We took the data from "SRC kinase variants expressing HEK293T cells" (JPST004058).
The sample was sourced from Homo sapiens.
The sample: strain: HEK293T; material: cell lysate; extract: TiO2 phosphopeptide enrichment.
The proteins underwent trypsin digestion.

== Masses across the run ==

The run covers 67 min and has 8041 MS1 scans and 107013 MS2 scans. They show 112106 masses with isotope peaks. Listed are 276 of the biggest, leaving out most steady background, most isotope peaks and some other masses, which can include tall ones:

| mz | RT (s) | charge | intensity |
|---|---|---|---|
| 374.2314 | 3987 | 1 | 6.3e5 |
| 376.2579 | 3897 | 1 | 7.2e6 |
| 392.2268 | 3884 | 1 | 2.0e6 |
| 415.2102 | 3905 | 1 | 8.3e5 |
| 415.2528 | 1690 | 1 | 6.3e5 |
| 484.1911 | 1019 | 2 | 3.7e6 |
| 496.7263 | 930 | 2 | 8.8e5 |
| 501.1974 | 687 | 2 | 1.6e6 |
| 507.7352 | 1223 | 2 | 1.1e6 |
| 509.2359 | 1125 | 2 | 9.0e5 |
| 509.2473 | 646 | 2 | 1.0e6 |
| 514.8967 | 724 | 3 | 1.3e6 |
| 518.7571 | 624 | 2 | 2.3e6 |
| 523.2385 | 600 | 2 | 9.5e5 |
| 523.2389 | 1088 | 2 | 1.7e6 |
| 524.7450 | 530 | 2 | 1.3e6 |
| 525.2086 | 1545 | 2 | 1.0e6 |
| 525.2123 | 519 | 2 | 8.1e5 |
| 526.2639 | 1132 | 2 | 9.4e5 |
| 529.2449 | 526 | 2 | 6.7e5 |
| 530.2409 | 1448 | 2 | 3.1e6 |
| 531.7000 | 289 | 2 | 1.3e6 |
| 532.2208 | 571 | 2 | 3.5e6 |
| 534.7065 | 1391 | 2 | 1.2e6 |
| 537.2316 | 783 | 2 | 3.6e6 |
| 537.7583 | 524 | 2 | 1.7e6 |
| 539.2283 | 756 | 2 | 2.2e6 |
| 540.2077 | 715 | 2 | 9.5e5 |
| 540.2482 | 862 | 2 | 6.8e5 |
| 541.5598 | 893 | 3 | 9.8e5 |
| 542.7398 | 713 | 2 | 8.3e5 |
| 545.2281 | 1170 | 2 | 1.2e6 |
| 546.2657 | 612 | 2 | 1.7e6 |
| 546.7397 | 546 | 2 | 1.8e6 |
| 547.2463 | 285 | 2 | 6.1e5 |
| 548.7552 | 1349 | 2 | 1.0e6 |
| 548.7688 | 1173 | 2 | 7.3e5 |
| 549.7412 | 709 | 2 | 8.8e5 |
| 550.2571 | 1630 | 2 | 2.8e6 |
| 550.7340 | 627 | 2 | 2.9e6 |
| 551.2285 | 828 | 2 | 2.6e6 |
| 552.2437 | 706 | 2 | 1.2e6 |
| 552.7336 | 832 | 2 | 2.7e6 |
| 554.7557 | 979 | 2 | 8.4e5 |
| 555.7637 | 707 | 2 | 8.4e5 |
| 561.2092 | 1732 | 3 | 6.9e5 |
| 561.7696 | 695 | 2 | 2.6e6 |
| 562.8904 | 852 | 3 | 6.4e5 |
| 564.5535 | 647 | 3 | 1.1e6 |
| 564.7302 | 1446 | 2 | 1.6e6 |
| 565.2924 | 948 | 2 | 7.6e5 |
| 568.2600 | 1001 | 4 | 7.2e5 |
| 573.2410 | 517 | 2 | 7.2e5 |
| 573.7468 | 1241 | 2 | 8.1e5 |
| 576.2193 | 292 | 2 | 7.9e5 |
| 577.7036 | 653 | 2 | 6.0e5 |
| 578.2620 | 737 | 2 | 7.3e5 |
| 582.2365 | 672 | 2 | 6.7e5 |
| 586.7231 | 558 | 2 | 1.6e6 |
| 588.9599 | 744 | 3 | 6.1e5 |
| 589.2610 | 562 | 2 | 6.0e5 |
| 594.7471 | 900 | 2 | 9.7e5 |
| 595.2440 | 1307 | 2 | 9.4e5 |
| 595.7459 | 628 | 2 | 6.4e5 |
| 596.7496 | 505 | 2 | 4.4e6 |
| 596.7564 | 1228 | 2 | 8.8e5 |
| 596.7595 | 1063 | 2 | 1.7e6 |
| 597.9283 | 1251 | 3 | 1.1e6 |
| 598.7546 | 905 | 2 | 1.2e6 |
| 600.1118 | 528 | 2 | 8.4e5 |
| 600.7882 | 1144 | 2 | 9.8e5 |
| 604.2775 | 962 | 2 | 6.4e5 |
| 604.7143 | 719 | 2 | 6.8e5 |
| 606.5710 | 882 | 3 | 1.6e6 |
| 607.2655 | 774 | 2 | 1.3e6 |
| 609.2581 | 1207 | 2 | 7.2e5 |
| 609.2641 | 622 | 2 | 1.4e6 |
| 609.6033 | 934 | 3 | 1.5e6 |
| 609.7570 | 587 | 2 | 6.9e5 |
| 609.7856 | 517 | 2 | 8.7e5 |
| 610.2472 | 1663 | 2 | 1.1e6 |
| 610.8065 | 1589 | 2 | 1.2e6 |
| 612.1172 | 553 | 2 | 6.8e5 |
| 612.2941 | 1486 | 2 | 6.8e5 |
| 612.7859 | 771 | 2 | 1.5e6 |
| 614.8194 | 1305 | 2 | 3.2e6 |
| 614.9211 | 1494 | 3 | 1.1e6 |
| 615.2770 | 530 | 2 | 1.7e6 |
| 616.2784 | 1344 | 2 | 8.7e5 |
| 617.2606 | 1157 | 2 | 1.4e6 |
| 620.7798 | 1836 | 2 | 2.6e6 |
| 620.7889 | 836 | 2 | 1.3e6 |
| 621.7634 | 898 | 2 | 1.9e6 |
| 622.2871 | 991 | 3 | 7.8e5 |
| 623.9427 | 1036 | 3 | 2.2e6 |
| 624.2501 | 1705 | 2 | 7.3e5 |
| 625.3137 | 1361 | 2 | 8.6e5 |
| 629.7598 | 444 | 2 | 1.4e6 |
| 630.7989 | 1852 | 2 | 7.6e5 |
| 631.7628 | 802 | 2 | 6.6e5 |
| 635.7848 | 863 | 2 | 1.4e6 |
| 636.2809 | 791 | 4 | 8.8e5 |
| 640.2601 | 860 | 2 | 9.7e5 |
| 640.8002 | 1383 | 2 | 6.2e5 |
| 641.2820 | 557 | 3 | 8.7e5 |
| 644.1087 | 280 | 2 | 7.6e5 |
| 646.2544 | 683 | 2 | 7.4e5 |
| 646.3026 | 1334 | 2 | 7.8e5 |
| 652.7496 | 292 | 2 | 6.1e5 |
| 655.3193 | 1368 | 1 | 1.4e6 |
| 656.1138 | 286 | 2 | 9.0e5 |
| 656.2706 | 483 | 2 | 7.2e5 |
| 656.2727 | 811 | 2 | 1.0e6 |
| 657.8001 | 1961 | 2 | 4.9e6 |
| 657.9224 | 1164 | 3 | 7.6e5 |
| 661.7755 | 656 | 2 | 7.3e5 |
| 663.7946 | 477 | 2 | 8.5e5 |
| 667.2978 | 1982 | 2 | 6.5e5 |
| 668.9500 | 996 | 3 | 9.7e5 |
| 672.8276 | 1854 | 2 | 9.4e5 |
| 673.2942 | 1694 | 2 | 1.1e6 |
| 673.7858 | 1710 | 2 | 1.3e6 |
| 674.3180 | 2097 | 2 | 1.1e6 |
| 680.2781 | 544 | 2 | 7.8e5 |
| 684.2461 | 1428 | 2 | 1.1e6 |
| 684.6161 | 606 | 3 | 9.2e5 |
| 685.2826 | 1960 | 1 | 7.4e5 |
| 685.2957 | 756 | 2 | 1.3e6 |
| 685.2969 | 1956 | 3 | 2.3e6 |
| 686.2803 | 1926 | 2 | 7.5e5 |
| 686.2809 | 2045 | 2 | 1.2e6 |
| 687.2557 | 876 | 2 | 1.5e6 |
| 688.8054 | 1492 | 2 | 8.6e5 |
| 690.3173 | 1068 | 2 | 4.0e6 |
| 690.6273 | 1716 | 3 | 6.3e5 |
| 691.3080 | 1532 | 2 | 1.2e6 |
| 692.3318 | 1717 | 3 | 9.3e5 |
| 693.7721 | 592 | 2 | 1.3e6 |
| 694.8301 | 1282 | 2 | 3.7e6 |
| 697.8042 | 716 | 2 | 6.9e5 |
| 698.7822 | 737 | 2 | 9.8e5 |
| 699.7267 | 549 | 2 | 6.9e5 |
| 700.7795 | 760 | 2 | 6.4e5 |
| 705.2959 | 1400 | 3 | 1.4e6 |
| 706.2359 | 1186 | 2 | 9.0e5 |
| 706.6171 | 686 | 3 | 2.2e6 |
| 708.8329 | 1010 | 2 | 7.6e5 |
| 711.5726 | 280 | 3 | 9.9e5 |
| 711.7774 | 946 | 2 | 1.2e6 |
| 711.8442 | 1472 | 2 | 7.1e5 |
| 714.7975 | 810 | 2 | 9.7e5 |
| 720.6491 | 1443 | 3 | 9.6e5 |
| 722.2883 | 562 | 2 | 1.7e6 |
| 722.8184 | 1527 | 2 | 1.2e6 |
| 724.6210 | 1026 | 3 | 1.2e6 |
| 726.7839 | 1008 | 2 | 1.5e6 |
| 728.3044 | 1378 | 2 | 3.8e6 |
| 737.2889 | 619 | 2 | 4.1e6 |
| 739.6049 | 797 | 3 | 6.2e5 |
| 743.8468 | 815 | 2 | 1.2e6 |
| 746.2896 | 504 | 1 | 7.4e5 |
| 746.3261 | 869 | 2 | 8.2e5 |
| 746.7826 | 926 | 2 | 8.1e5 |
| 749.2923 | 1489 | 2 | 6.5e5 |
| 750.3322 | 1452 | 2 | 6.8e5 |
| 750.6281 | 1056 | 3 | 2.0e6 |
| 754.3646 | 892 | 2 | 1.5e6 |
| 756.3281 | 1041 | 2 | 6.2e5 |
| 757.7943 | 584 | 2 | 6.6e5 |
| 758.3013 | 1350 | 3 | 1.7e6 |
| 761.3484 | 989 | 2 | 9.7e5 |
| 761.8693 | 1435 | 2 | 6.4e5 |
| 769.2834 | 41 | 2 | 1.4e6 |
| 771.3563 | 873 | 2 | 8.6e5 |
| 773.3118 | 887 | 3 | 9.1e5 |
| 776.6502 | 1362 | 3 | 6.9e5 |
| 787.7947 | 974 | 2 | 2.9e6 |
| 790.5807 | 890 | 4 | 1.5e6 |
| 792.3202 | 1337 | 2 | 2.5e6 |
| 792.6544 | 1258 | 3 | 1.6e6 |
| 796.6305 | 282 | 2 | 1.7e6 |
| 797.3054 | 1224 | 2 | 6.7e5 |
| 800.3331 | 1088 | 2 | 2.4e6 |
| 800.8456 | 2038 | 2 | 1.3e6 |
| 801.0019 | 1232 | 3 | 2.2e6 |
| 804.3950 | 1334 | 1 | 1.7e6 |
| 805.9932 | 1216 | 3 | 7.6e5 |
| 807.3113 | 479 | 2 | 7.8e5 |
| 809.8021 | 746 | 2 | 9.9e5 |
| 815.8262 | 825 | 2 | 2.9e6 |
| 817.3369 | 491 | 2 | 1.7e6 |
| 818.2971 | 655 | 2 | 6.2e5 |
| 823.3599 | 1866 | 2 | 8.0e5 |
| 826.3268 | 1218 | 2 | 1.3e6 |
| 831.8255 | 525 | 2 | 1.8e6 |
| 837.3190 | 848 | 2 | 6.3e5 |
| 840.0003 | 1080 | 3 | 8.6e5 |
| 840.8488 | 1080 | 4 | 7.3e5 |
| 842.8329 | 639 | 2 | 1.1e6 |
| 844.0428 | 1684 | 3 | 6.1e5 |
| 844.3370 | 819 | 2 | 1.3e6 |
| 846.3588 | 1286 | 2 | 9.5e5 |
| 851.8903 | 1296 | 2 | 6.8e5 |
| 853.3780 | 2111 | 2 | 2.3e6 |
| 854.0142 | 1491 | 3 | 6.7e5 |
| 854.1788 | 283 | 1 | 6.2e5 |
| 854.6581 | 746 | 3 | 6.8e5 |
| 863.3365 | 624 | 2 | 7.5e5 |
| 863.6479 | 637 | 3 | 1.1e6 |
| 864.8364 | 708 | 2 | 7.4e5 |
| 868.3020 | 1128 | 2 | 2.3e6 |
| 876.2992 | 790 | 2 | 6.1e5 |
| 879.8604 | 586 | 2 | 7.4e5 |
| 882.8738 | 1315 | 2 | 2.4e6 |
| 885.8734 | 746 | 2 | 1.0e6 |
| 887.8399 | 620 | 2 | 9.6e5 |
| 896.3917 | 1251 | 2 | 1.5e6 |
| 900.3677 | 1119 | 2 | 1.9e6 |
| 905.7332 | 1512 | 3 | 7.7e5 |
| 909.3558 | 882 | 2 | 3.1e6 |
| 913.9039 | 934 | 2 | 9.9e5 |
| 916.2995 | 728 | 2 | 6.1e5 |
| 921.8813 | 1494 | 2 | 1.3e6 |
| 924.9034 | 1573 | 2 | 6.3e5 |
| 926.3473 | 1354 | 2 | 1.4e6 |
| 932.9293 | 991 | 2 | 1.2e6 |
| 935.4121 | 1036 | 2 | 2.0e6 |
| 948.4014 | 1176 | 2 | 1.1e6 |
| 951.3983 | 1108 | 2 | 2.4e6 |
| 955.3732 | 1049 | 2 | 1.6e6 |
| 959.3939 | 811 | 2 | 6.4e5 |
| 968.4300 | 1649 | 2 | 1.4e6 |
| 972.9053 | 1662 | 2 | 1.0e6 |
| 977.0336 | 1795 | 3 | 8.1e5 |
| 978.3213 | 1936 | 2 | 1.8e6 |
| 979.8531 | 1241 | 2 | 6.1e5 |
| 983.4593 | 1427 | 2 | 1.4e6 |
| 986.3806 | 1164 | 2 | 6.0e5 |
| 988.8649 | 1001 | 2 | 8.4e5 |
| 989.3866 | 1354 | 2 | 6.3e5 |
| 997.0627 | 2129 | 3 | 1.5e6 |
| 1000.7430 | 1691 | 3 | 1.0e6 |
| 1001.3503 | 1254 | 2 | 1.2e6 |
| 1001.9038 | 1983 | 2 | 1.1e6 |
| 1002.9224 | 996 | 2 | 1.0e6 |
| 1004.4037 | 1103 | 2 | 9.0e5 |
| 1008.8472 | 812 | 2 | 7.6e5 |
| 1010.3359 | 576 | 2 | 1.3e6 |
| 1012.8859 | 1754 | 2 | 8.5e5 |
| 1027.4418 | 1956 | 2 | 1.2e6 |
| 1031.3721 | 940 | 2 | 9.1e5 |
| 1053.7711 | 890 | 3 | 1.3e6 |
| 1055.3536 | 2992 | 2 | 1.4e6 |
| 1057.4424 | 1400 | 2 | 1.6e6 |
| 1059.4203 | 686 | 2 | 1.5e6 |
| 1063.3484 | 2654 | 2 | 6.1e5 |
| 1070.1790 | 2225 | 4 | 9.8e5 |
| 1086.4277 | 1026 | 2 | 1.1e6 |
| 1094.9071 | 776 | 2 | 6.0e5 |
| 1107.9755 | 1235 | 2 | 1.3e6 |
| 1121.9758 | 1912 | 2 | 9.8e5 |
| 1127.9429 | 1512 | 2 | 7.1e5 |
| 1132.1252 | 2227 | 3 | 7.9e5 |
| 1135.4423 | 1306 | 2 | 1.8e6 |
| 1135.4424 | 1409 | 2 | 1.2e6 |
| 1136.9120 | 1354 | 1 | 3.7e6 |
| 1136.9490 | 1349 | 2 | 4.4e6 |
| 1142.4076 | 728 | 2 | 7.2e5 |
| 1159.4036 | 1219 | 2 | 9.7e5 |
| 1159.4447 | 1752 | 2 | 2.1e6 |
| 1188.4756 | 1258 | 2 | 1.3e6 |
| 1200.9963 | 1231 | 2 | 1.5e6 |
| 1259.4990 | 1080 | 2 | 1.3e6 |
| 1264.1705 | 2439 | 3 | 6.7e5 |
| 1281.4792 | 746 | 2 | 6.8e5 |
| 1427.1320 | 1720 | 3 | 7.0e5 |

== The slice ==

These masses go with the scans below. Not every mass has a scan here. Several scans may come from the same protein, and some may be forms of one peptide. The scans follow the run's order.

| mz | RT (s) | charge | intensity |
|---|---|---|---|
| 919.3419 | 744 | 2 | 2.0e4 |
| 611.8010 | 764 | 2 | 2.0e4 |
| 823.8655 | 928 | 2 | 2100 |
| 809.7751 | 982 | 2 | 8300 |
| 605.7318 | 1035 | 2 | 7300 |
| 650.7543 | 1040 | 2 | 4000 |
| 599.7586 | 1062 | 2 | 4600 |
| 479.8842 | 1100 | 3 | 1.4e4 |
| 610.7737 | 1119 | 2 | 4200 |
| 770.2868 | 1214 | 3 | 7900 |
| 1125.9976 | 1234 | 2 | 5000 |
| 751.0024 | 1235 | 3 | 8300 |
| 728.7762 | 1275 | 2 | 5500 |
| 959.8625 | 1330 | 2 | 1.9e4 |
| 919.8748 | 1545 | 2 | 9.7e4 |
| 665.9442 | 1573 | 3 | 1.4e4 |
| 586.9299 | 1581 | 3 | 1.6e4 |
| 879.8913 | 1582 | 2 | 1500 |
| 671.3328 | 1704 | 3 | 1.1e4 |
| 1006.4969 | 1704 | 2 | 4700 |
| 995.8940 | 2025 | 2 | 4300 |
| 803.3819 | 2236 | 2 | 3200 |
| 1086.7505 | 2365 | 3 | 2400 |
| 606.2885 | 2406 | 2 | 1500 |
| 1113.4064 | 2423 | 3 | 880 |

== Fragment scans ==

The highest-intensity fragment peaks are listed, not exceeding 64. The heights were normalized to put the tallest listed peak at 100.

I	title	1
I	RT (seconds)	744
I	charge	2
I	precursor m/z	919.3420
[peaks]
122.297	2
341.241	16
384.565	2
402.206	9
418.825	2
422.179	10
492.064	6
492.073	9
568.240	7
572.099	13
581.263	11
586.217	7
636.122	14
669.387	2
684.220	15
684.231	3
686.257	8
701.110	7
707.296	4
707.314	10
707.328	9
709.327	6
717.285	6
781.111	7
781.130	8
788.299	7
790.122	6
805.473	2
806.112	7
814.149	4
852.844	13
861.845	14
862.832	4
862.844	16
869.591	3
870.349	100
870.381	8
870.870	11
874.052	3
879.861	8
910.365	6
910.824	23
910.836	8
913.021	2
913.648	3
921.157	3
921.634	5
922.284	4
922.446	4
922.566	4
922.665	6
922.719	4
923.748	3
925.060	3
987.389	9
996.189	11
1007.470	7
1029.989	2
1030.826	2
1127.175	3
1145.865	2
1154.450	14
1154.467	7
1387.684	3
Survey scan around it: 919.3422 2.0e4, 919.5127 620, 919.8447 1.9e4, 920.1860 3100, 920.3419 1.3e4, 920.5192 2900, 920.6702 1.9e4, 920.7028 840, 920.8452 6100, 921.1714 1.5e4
Interpretation: KS(+79.97)DASDMNSDTSPSC(+57.02)R - tentative; or KSDAS(+79.97)DMNSDTSPSC(+57.02)R - speculative
Source protein: Proline and serine-rich protein 2 (PROSER2, Q86WR7)
Peak assignments (first sequence): 422.179 y3, 684.220 b6, 707.314 y6, 717.285 b7-H3PO4, 870.349 prec-H3PO4^2, 910.824 prec-NH3^2, 1154.450 y10

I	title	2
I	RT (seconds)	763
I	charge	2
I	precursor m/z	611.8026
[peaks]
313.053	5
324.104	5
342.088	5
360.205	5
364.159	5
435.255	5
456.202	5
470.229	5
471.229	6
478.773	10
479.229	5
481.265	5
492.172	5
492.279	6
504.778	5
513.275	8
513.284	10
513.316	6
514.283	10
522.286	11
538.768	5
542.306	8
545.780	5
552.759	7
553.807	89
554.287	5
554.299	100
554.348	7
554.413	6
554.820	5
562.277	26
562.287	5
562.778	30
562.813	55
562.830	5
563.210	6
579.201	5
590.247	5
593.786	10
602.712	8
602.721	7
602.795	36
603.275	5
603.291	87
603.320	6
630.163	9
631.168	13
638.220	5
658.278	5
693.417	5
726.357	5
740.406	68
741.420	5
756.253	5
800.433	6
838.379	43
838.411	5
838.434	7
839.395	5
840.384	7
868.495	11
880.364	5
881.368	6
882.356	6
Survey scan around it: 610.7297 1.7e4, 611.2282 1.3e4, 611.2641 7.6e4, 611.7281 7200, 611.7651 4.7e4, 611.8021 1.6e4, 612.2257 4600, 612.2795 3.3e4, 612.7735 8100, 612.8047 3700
Interpretation: QQKPTLS(+79.97)GQR - fair; or QQKPT(+79.97)LSGQR - speculative
Source protein: eIF5-mimic protein 2 (BZW1, Q7L1Q6)
Peak assignments (first sequence): 360.205 y3, 538.768 y9-H2O^2, 542.306 y5-H3PO4, 562.813 prec-H3PO4^2, 602.795 prec-H2O^2, 603.291 prec-NH3^2, 740.406 y7-H3PO4, 838.379 y7, 868.495 y8-H3PO4

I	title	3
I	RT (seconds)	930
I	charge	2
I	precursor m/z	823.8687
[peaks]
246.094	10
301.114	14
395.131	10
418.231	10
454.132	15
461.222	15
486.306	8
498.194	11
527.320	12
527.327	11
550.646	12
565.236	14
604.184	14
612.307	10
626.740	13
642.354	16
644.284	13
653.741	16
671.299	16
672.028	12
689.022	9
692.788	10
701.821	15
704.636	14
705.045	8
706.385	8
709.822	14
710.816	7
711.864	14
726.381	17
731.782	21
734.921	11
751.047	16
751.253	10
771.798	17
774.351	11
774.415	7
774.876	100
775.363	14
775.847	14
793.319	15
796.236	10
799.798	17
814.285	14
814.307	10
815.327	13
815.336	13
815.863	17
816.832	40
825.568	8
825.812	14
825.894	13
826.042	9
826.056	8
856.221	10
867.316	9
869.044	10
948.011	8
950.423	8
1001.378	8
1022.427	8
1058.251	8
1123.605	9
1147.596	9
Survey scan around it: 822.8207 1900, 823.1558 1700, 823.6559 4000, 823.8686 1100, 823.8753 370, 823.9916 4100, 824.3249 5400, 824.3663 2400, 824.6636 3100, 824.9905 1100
Interpretation: IDGKLDS(+79.97)PS(+79.97)RSPSK - speculative; or IDGKLDS(+79.97)PSRS(+79.97)PSK - speculative; or IDGKLDSPS(+79.97)RS(+79.97)PSK - speculative; or IDGKLDS(+79.97)PSRSPS(+79.97)K - speculative
Source protein: Phospholipid transfer protein C2CD2L (C2CD2L, O14523), if the peptide is right
Peak assignments (first sequence): 418.231 y4, 527.320 b5, 642.354 b6, 701.821 b13-H3PO4^2, 709.822 y12^2, 774.876 prec-H3PO4^2, 815.336 prec-NH3^2, 1022.427 y9-H3PO4

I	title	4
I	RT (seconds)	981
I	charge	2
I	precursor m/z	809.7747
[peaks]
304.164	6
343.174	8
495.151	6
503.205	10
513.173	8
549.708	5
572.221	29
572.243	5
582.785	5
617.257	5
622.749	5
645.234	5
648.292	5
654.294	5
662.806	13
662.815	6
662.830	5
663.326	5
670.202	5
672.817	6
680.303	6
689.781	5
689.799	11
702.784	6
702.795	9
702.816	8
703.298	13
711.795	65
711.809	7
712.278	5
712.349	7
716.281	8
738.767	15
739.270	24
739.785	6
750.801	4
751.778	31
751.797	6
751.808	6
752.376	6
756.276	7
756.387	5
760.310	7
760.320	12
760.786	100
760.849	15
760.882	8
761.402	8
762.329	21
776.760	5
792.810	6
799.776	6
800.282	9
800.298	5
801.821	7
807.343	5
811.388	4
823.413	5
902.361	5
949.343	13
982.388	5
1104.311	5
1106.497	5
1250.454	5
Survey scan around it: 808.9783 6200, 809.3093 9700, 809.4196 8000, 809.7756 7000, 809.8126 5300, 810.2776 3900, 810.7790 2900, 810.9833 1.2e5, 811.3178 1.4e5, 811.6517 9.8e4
Interpretation: GREC(+57.02)S(+79.97)PTS(+79.97)S(+79.97)LER - speculative; or GREC(+57.02)S(+79.97)PT(+79.97)SS(+79.97)LER - speculative; or GREC(+57.02)S(+79.97)PT(+79.97)S(+79.97)SLER - speculative
Source protein: PHD and RING finger domain-containing protein 1 (PHRF1, Q9P1Y6), if the peptide is right
Peak assignments (first sequence): 304.164 y2, 343.174 b3, 503.205 b4, 572.221 b5-H3PO4, 670.202 b5, 760.786 prec-H3PO4^2, 949.343 y7, 1104.311 b9-H3PO4

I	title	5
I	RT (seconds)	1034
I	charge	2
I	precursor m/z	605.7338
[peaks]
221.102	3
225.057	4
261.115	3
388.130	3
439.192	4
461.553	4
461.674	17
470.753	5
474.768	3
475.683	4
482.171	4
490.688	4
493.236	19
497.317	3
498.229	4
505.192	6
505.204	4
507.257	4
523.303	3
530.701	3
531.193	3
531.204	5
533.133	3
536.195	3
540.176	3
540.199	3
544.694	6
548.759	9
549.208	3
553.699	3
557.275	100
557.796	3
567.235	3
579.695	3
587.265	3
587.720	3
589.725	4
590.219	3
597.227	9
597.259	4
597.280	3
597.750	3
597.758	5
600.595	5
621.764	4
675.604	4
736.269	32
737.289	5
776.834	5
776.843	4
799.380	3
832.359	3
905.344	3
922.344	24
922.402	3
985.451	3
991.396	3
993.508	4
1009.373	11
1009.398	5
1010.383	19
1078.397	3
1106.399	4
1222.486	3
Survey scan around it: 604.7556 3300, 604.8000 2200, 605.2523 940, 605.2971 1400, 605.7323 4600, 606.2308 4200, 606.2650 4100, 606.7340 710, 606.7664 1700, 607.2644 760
Interpretation: NSSWY(+79.97)SSGSR - good
Source protein: Spermatogenesis-associated serine-rich protein 2 (SPATS2, Q86XZ4)
Peak assignments: 261.115 a3, 461.674 y7^2, 493.236 y5, 505.192 y8^2, 540.199 y9-NH3^2, 736.269 y6, 922.344 y7, 1009.373 y8, 1078.397 y9-H2O

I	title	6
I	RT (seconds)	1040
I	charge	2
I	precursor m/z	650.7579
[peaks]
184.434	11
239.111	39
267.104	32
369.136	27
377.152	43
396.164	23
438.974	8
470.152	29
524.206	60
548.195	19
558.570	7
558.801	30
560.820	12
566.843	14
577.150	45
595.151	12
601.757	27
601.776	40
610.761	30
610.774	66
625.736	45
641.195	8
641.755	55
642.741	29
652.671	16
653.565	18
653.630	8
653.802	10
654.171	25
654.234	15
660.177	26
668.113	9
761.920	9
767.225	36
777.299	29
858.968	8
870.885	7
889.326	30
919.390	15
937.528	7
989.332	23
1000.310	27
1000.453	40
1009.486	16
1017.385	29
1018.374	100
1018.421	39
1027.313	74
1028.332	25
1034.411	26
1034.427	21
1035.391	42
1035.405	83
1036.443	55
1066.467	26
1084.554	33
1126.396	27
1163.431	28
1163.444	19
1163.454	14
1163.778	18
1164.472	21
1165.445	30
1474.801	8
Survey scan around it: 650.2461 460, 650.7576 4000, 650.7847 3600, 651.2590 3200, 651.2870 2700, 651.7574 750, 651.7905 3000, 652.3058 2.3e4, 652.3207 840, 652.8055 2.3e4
Interpretation: HEQEY(+79.97)MEVR - firm
Source protein: Transmembrane emp24 domain-containing protein 2 (TMED2, Q15363)
Peak assignments: 239.111 a2, 267.104 b2, 377.152 b3-H2O, 524.206 b4, 601.757 prec-H3PO4^2, 641.755 prec-H2O^2, 767.225 b5, 777.299 y5, 889.326 y6-NH3, 1017.385 y7-NH3, 1027.313 b7, 1034.411 y7, 1126.396 b8, 1163.444 y8

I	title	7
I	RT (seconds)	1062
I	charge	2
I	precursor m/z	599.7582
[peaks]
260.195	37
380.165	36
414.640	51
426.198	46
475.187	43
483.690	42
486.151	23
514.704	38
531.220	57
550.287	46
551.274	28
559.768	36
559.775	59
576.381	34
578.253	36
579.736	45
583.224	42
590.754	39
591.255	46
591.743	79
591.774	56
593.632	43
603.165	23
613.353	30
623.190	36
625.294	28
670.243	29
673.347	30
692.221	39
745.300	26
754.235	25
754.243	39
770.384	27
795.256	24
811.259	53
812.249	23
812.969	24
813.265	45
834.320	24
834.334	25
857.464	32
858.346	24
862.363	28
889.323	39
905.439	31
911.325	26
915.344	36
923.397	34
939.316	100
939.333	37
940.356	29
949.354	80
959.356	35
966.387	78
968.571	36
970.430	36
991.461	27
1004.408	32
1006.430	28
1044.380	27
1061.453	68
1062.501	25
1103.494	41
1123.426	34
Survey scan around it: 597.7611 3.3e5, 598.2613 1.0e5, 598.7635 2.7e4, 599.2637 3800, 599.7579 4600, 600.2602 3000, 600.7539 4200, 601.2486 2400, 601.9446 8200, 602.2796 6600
Interpretation: HGGQY(+79.97)MGQLK - firm
Source protein: DNA topoisomerase 2-binding protein 1 (TOPBP1, Q92547)
Peak assignments: 260.195 y2, 380.165 b4, 531.220 y9^2, 590.754 prec-H2O^2, 591.255 prec-NH3^2, 623.190 b5, 754.235 b6, 811.259 b7, 939.316 b8, 1004.408 y8, 1061.453 y9

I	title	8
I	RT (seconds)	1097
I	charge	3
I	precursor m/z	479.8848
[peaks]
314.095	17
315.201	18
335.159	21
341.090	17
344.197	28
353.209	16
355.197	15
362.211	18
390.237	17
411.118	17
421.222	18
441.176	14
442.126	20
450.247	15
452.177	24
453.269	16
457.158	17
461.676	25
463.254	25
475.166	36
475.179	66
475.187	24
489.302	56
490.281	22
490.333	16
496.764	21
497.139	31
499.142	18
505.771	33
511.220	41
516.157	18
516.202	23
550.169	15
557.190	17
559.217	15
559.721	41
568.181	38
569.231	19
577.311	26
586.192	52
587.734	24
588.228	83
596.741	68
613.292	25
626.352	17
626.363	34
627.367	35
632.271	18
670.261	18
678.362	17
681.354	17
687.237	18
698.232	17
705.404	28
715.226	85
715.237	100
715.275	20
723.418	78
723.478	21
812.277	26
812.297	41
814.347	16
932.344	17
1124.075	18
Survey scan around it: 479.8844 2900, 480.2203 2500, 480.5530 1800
Interpretation: EPRALGVEDT(+79.97)DR - fair
Source protein: Ubiquitin carboxyl-terminal hydrolase 17-like protein 10 (USP17L10, C9JJH3), if the peptide is right
Peak assignments: 353.209 b7-H2O^2, 362.211 b7^2, 568.181 y4-H2O, 586.192 y4, 632.271 b11^2, 705.404 b7-H2O, 715.226 y5, 723.418 b7

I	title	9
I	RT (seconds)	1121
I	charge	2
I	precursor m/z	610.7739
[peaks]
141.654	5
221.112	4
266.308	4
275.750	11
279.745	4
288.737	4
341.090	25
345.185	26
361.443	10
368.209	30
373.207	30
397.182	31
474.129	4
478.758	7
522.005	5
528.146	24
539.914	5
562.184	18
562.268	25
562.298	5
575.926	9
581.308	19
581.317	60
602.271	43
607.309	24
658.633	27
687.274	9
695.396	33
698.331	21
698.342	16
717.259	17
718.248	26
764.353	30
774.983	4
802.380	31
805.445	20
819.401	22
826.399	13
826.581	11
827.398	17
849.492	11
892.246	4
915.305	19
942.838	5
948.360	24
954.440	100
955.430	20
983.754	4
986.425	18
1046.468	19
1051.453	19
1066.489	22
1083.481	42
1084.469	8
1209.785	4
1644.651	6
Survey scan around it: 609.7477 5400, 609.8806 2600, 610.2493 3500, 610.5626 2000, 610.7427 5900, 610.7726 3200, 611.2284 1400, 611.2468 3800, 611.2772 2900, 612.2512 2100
Interpretation: HEQEYMEVR - good
Source protein: Transmembrane emp24 domain-containing protein 2 (TMED2, Q15363)
Peak assignments: 602.271 prec-NH3^2, 687.274 b5, 954.440 y7, 1083.481 y8

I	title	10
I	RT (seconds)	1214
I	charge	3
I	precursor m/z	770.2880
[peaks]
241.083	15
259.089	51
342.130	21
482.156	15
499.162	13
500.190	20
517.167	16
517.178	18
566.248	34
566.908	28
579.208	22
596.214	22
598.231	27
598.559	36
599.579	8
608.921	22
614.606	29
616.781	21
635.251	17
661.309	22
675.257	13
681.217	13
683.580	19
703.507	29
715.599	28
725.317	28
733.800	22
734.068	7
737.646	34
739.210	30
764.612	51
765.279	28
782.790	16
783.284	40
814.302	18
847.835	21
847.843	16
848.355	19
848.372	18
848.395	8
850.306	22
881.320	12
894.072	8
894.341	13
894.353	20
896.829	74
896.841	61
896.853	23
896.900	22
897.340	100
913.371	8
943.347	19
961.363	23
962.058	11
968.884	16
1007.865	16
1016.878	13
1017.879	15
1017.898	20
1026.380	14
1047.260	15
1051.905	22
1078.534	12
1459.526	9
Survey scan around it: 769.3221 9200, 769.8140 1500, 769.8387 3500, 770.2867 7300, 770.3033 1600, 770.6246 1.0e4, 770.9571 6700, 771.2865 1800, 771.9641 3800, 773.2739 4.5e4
Interpretation: EEEEPMDT(+79.97)SSVTHTEHY(+79.97)K - speculative; or EEEEPMDTSS(+79.97)VTHTEHY(+79.97)K - speculative; or EEEEPMDTSSVT(+79.97)HTEHY(+79.97)K - speculative; or EEEEPMDTS(+79.97)SVTHTEHY(+79.97)K - speculative
Source protein: Heterogeneous nuclear ribonucleoprotein R (HNRNPR, O43390), if the peptide is right
Peak assignments (first sequence): 241.083 b2-H2O, 259.089 b2, 499.162 b4-H2O, 517.178 b4, 596.214 b5-H2O, 733.800 y12-H3PO4^2, 764.612 prec-NH3^3, 782.790 y12^2, 847.843 y14-H3PO4^2, 894.353 y6, 896.841 y14^2, 897.340 y14^2 13C, 943.347 b8-H3PO4, 961.363 y15^2, 1016.878 y16-H2O^2

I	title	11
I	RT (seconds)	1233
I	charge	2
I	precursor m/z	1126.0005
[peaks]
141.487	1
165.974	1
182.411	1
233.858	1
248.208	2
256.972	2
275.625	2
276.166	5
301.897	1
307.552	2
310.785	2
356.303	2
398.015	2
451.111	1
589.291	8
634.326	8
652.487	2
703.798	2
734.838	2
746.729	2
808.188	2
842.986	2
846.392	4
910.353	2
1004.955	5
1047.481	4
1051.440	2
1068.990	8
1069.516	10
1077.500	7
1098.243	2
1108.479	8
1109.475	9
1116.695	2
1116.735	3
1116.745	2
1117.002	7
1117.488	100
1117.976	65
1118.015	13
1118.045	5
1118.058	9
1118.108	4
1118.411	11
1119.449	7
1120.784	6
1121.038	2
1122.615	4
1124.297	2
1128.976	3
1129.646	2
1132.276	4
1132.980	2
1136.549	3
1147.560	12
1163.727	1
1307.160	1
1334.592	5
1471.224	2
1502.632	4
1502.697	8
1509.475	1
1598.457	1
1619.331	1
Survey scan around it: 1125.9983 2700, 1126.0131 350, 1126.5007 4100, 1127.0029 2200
Interpretation: QDKPLS(+79.97)PAGSSQEAADTPDTR - good
Source protein: Probable splicing factor YJU2B (YJU2B, P13994)
Peak assignments: 276.166 y2, 589.291 y5, 846.392 b7, 1117.002 prec-H2O^2, 1117.488 prec-NH3^2, 1334.592 y13, 1502.697 y15

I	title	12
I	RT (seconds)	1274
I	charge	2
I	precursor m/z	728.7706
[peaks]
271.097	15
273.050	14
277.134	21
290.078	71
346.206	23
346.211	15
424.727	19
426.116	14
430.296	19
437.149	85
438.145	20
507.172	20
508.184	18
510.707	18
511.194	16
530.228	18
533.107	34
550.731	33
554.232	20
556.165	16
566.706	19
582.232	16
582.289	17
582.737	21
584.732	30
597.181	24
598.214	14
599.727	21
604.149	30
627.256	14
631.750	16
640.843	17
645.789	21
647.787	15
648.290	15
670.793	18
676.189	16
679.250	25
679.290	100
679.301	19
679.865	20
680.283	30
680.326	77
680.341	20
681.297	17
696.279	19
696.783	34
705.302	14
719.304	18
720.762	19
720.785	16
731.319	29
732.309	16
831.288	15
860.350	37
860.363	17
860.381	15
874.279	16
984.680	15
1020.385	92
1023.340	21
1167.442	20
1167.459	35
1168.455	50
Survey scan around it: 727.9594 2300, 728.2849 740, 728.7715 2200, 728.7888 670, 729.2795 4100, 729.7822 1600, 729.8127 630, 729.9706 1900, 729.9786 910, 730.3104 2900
Interpretation: C(+57.02)EFC(+57.02)EY(+79.97)AAAQK - firm
Source protein: Zinc finger protein 217 (ZNF217, O75362)
Peak assignments: 290.078 b2, 346.211 y3, 437.149 b3, 533.107 int C(+57.02)EY(+79.97), 597.181 b4, 604.149 int C(+57.02)EY(+79.97)A, 731.319 y6, 860.350 y7, 1020.385 y8, 1167.459 y9, 1168.455 y9 13C

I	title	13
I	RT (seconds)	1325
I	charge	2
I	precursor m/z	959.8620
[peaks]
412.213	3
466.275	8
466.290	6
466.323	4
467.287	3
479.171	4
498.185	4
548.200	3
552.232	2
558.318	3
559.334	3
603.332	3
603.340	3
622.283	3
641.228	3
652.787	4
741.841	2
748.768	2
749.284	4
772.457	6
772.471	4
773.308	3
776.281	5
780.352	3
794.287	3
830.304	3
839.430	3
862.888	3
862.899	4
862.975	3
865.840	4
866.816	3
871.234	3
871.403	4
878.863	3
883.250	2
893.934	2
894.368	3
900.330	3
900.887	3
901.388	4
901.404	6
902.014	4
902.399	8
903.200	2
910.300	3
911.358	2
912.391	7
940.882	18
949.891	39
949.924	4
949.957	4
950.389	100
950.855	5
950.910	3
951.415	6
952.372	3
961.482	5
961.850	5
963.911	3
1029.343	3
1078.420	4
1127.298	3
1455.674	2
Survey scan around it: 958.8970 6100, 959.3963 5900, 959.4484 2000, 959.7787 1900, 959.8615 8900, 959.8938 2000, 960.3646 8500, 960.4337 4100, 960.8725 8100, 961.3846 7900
Interpretation: STAYEDY(+79.97)YY(+79.97)HPPPR - tentative; or STAYEDY(+79.97)Y(+79.97)YHPPPR - speculative
Source protein: Heterogeneous nuclear ribonucleoprotein R (HNRNPR, O43390)
Peak assignments (first sequence): 466.275 y4, 552.232 b5, 603.340 y5, 748.768 y10^2, 830.304 y11^2, 910.300 b7, 950.855 prec-H2O^2

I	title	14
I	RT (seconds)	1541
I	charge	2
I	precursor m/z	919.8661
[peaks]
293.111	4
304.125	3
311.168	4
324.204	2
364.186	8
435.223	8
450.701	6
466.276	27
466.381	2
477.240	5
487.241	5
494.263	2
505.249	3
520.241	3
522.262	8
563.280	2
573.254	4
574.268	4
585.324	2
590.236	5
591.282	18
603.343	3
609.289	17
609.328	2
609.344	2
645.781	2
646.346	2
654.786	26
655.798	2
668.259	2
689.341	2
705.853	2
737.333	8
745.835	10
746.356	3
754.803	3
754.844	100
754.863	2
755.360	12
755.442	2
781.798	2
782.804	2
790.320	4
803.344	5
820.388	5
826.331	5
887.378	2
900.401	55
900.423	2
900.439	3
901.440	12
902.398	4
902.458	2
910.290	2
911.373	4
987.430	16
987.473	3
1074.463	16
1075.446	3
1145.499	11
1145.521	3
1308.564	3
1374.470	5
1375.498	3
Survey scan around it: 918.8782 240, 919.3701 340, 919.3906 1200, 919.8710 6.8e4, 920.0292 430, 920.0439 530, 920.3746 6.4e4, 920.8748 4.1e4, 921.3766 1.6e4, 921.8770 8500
Interpretation: STAYEDY(+79.97)YYHPPPR - tentative; or STAY(+79.97)EDYYYHPPPR - speculative
Source protein: Heterogeneous nuclear ribonucleoprotein R (HNRNPR, O43390)
Peak assignments (first sequence): 466.276 y4, 603.343 y5, 781.798 y11-NH3^2, 790.320 y11^2, 910.290 b7, 911.373 prec-NH3^2

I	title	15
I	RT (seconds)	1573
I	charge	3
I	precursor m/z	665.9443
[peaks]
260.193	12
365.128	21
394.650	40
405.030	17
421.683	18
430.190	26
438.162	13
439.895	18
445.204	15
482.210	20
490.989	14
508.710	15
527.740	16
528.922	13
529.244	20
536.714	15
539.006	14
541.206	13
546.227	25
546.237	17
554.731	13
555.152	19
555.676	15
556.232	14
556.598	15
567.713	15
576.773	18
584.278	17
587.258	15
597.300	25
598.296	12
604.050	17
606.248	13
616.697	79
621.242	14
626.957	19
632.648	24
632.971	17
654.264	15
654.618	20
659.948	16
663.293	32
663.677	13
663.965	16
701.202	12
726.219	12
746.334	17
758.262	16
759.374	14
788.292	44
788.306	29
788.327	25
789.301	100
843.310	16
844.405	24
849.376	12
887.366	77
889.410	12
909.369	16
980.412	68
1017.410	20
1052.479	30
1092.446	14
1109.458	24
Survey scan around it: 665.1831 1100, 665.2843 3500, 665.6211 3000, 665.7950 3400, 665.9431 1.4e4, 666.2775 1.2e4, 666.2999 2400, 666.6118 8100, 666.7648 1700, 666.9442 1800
Interpretation: NYHSGNDVEAYEY(+79.97)LNK - tentative; or NYHSGNDVEAY(+79.97)EYLNK - tentative
Source protein: NEDD8 ultimate buster 1 (NUB1, Q9Y5A7)
Peak assignments (first sequence): 394.650 b7^2, 508.710 b9^2, 541.206 b5-H2O, 546.227 y8-H2O^2, 659.948 prec-H2O^3, 788.292 b7, 887.366 b8, 909.369 y6, 980.412 y7, 1092.446 y8-NH3, 1109.458 y8

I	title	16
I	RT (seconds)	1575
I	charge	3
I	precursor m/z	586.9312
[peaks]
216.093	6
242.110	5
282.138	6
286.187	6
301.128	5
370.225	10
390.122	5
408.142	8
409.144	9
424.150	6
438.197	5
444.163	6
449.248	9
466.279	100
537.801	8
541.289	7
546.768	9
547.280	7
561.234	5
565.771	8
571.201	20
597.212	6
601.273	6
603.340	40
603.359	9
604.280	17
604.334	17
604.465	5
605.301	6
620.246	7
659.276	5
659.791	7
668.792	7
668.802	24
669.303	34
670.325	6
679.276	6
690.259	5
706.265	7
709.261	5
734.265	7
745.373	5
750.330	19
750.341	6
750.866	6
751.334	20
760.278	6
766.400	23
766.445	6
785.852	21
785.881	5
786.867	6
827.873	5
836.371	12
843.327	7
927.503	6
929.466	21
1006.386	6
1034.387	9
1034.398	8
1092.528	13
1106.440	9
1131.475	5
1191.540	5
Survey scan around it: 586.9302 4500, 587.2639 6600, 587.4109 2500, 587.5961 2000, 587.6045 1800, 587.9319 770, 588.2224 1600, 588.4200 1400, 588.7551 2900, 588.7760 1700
Interpretation: STAYEDYYYHPPPR - firm
Source protein: Heterogeneous nuclear ribonucleoprotein R (HNRNPR, O43390)
Peak assignments: 242.110 b3-H2O, 301.128 int YH, 408.142 int YED, 449.248 y4-NH3, 466.279 y4, 546.768 y8^2, 571.201 int YEDY, 603.340 y5, 604.280 y9^2, 659.791 y10-H2O^2, 668.802 y10^2, 669.303 y10^2 13C, 750.330 y11^2, 766.400 y6, 785.852 y12^2, 827.873 y13-NH3^2, 836.371 y13^2, 929.466 y7, 1092.528 y8

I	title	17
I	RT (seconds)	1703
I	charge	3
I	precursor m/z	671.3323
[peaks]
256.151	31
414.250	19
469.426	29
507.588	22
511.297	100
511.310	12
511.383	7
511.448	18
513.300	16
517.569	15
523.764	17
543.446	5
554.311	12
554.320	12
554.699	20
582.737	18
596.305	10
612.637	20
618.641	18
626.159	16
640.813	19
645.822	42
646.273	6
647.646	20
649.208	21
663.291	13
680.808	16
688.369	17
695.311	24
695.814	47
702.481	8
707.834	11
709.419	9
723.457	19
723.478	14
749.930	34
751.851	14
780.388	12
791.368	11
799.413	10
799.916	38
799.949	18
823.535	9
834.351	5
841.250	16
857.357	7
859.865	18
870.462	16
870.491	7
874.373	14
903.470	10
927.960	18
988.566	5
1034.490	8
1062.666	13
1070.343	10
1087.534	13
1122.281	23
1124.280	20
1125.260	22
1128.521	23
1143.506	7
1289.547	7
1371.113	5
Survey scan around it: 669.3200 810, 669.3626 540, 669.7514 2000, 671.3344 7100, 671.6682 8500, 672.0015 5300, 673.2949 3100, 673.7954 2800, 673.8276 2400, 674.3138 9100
Interpretation: ASQEPS(+79.97)PKPGTEVIPAAPR - good
Source protein: FLYWCH family member 2 (FLYWCH2, Q96CP2)
Peak assignments: 256.151 y5^2, 414.250 y4, 511.297 y5, 554.311 y11^2, 618.641 y17^3, 645.822 b13-H3PO4^2, 723.457 y7, 749.930 y15-H3PO4^2, 791.368 b15-NH3^2, 870.462 b18-H3PO4^2, 1289.547 b12

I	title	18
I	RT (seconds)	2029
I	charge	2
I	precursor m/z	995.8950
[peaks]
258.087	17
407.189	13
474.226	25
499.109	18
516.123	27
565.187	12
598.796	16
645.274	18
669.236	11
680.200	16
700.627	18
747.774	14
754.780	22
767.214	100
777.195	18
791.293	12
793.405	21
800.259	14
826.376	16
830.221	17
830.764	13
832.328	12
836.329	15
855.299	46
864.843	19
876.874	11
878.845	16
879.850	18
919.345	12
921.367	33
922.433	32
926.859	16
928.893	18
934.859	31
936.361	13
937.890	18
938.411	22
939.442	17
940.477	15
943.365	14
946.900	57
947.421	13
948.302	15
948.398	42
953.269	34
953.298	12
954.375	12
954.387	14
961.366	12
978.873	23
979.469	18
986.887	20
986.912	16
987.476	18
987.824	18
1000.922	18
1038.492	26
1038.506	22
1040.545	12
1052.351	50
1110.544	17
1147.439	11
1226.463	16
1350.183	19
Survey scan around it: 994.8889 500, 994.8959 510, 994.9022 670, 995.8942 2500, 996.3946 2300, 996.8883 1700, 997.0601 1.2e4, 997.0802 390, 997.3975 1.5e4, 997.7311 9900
Interpretation: no peptide assigned

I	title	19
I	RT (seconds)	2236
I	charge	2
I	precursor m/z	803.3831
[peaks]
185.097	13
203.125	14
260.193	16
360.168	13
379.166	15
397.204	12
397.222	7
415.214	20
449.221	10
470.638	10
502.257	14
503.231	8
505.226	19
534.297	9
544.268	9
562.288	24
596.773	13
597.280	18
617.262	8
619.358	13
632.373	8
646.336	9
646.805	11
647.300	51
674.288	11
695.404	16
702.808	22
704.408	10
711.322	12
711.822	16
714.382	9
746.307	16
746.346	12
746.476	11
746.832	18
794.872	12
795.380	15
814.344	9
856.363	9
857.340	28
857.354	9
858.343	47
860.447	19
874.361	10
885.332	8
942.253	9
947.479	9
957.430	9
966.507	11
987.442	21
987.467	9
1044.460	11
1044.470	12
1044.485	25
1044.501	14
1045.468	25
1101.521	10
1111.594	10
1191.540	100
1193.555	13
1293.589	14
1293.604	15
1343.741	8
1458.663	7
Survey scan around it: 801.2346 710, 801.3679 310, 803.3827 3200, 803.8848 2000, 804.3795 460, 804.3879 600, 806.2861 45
Interpretation: IAETFGLQENY(+79.97)IK - firm
Source protein: NEDD8 ultimate buster 1 (NUB1, Q9Y5A7)
Peak assignments: 260.193 y2, 397.204 b4-H2O, 415.214 b4, 503.231 y3, 544.268 b5-H2O, 562.288 b5, 617.262 y4, 646.805 y10^2, 702.808 y11-NH3^2, 711.322 y11^2, 711.822 y11^2 13C, 714.382 b7-H2O, 746.307 y5, 746.832 y12^2, 794.872 prec-NH3^2, 795.380 prec-NH3^2 13C, 856.363 y6-H2O, 857.340 y6-NH3, 860.447 b8, 874.361 y6, 987.467 y7, 1044.470 y8, 1191.540 y9

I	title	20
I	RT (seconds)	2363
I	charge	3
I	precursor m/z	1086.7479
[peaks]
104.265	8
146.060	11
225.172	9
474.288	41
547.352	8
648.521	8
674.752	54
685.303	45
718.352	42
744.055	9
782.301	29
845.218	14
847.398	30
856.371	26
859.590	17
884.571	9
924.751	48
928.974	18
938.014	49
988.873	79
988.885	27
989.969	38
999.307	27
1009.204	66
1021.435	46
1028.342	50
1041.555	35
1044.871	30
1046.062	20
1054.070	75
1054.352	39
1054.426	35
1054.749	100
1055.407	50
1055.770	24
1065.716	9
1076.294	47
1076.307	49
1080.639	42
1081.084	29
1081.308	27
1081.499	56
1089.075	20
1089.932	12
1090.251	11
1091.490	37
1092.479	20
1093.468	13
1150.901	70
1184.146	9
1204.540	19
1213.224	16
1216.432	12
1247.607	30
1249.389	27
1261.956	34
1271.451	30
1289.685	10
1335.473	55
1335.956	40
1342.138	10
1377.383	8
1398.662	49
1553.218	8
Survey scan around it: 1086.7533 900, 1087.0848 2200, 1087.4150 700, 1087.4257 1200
Interpretation: TEQDHY(+79.97)ETDYTTGGESC(+57.02)DELEEDWIR - speculative; or TEQDHYETDY(+79.97)TTGGESC(+57.02)DELEEDWIR - speculative; or T(+79.97)EQDHYETDYTTGGESC(+57.02)DELEEDWIR - speculative
Source protein: Occludin (OCLN, Q16625), if the peptide is right
Peak assignments (first sequence): 474.288 y3, 718.352 y5, 847.398 y6, 1021.435 y17-H2O^2, 1081.084 prec-NH3^3, 1204.540 y9, 1261.956 b21-H2O^2, 1335.473 b22^2

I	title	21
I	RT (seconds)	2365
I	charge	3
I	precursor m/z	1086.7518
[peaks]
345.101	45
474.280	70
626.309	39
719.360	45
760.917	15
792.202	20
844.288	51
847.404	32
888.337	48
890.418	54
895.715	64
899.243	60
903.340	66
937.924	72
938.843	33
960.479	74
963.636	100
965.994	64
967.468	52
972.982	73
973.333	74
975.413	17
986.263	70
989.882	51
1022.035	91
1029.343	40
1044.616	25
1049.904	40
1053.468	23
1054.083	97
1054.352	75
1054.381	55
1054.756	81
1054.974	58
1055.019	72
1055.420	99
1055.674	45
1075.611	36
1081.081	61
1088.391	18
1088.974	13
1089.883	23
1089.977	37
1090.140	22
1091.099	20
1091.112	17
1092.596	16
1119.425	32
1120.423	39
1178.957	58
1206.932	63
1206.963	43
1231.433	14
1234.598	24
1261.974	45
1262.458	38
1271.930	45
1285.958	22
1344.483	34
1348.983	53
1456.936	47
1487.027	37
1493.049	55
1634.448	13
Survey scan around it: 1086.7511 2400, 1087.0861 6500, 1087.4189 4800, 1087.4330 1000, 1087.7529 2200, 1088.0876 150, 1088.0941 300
Interpretation: TEQDHYETDY(+79.97)TTGGESC(+57.02)DELEEDWIR - tentative; or TEQDHYETDYTTGGES(+79.97)C(+57.02)DELEEDWIR - speculative
Source protein: Occludin (OCLN, Q16625), if the peptide is right
Peak assignments (first sequence): 474.280 y3, 847.404 y6, 903.340 b7, 938.843 b16-H2O^2, 960.479 y7, 1054.083 prec-H3PO4^3, 1081.081 prec-NH3^3, 1119.425 b9, 1120.423 b9 13C, 1262.458 b21-NH3^2

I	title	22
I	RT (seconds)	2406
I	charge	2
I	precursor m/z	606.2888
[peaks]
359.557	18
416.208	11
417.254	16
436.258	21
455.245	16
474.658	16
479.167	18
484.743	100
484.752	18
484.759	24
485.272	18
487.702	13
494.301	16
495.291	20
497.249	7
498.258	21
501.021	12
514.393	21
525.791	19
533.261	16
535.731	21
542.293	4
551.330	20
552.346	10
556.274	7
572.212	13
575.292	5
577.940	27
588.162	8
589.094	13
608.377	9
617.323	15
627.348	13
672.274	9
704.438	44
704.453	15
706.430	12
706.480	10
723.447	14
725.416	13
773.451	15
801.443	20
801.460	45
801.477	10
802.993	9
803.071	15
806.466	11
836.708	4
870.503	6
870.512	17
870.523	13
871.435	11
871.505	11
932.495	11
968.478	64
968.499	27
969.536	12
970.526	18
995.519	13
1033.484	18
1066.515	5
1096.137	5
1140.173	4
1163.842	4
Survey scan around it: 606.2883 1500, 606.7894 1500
Interpretation: ENPS(+79.97)PLFSIK - good
Source protein: PHD and RING finger domain-containing protein 1 (PHRF1, Q9P1Y6)
Peak assignments: 484.743 y8^2, 494.301 y4, 533.261 y9-NH3^2, 588.162 b5-NH3, 704.438 y6, 773.451 y7-H3PO4, 870.512 y8-H3PO4, 871.435 y7, 968.478 y8

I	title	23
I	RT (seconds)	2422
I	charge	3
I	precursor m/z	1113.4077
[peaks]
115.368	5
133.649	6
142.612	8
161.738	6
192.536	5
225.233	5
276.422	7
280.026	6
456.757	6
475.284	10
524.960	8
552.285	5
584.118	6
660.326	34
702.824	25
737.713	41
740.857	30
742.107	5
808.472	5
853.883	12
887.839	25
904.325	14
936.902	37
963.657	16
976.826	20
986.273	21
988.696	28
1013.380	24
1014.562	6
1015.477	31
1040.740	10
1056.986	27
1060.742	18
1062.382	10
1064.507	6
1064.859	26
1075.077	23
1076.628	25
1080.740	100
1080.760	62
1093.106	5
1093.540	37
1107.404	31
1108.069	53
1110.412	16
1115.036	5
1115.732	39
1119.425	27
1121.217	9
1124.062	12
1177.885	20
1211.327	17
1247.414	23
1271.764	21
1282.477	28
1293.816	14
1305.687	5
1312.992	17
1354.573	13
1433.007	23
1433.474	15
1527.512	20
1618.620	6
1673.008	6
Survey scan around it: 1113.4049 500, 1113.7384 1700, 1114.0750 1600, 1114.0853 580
Interpretation: TEQDHYETDY(+79.97)TTGGES(+79.97)C(+57.02)DELEEDWIR - speculative; or TEQDHYETDYT(+79.97)TGGES(+79.97)C(+57.02)DELEEDWIR - speculative; or TEQDHYETDYTT(+79.97)GGES(+79.97)C(+57.02)DELEEDWIR - speculative; or TEQDHY(+79.97)ETDY(+79.97)TTGGESC(+57.02)DELEEDWIR - speculative
Source protein: Occludin (OCLN, Q16625), if the peptide is right
Peak assignments (first sequence): 887.839 y14^2, 904.325 b15^2, 1080.740 prec-H3PO4^3, 1107.404 prec-H2O^3, 1110.412 y17^2, 1119.425 b9, 1433.007 y22^2

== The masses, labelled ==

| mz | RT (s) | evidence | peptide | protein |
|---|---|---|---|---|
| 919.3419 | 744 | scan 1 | KS(+79.97)DASDMNSDTSPSC(+57.02)R (site uncertain) | PROSER2 |
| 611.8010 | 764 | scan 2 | QQKPTLS(+79.97)GQR (site uncertain) | BZW1 |
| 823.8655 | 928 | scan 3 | IDGKLDS(+79.97)PS(+79.97)RSPSK (only a guess) | C2CD2L, if the peptide is right |
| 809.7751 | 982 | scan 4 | GREC(+57.02)S(+79.97)PTS(+79.97)S(+79.97)LER (only a guess) | PHRF1, if the peptide is right |
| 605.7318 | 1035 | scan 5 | NSSWY(+79.97)SSGSR | SPATS2 |
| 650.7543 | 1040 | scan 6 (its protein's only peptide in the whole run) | HEQEY(+79.97)MEVR | TMED2 (rests on one peptide) |
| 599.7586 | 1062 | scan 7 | HGGQY(+79.97)MGQLK | TOPBP1 |
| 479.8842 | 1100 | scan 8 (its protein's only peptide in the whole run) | EPRALGVEDT(+79.97)DR (uncertain) | USP17L10, if the peptide is right (rests on one peptide) |
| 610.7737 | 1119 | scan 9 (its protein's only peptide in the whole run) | HEQEYMEVR | TMED2 (rests on one peptide) |
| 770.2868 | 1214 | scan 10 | EEEEPMDT(+79.97)SSVTHTEHY(+79.97)K (only a guess) | HNRNPR, if the peptide is right |
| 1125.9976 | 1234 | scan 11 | QDKPLS(+79.97)PAGSSQEAADTPDTR | YJU2B |
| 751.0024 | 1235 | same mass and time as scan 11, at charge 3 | QDKPLS(+79.97)PAGSSQEAADTPDTR | YJU2B |
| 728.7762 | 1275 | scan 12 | C(+57.02)EFC(+57.02)EY(+79.97)AAAQK | ZNF217 |
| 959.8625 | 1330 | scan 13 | STAYEDY(+79.97)YY(+79.97)HPPPR (site uncertain) | HNRNPR |
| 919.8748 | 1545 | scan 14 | STAYEDY(+79.97)YYHPPPR (site uncertain) | HNRNPR |
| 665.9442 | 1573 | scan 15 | NYHSGNDVEAYEY(+79.97)LNK (site uncertain) | NUB1 |
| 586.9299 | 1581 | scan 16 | STAYEDYYYHPPPR | HNRNPR |
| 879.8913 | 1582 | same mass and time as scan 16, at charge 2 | STAYEDYYYHPPPR | HNRNPR |
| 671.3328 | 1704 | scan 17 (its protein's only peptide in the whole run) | ASQEPS(+79.97)PKPGTEVIPAAPR | FLYWCH2 (rests on one peptide) |
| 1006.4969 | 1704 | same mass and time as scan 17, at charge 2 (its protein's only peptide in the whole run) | ASQEPS(+79.97)PKPGTEVIPAAPR | FLYWCH2 (rests on one peptide) |
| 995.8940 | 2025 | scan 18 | unknown | - |
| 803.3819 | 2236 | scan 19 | IAETFGLQENY(+79.97)IK | NUB1 |
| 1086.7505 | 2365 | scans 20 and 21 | TEQDHYETDY(+79.97)TTGGESC(+57.02)DELEEDWIR (only a guess) | OCLN, if the peptide is right |
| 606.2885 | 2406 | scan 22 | ENPS(+79.97)PLFSIK | PHRF1 |
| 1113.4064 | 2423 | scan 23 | TEQDHYETDY(+79.97)TTGGES(+79.97)C(+57.02)DELEEDWIR (only a guess) | OCLN, if the peptide is right |

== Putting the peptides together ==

- Scans 15 and 19: 2 peptides of NEDD8 ultimate buster 1 (NUB1, Q9Y5A7). These scans cover residues 116-128 and 350-365 of its 615 residues.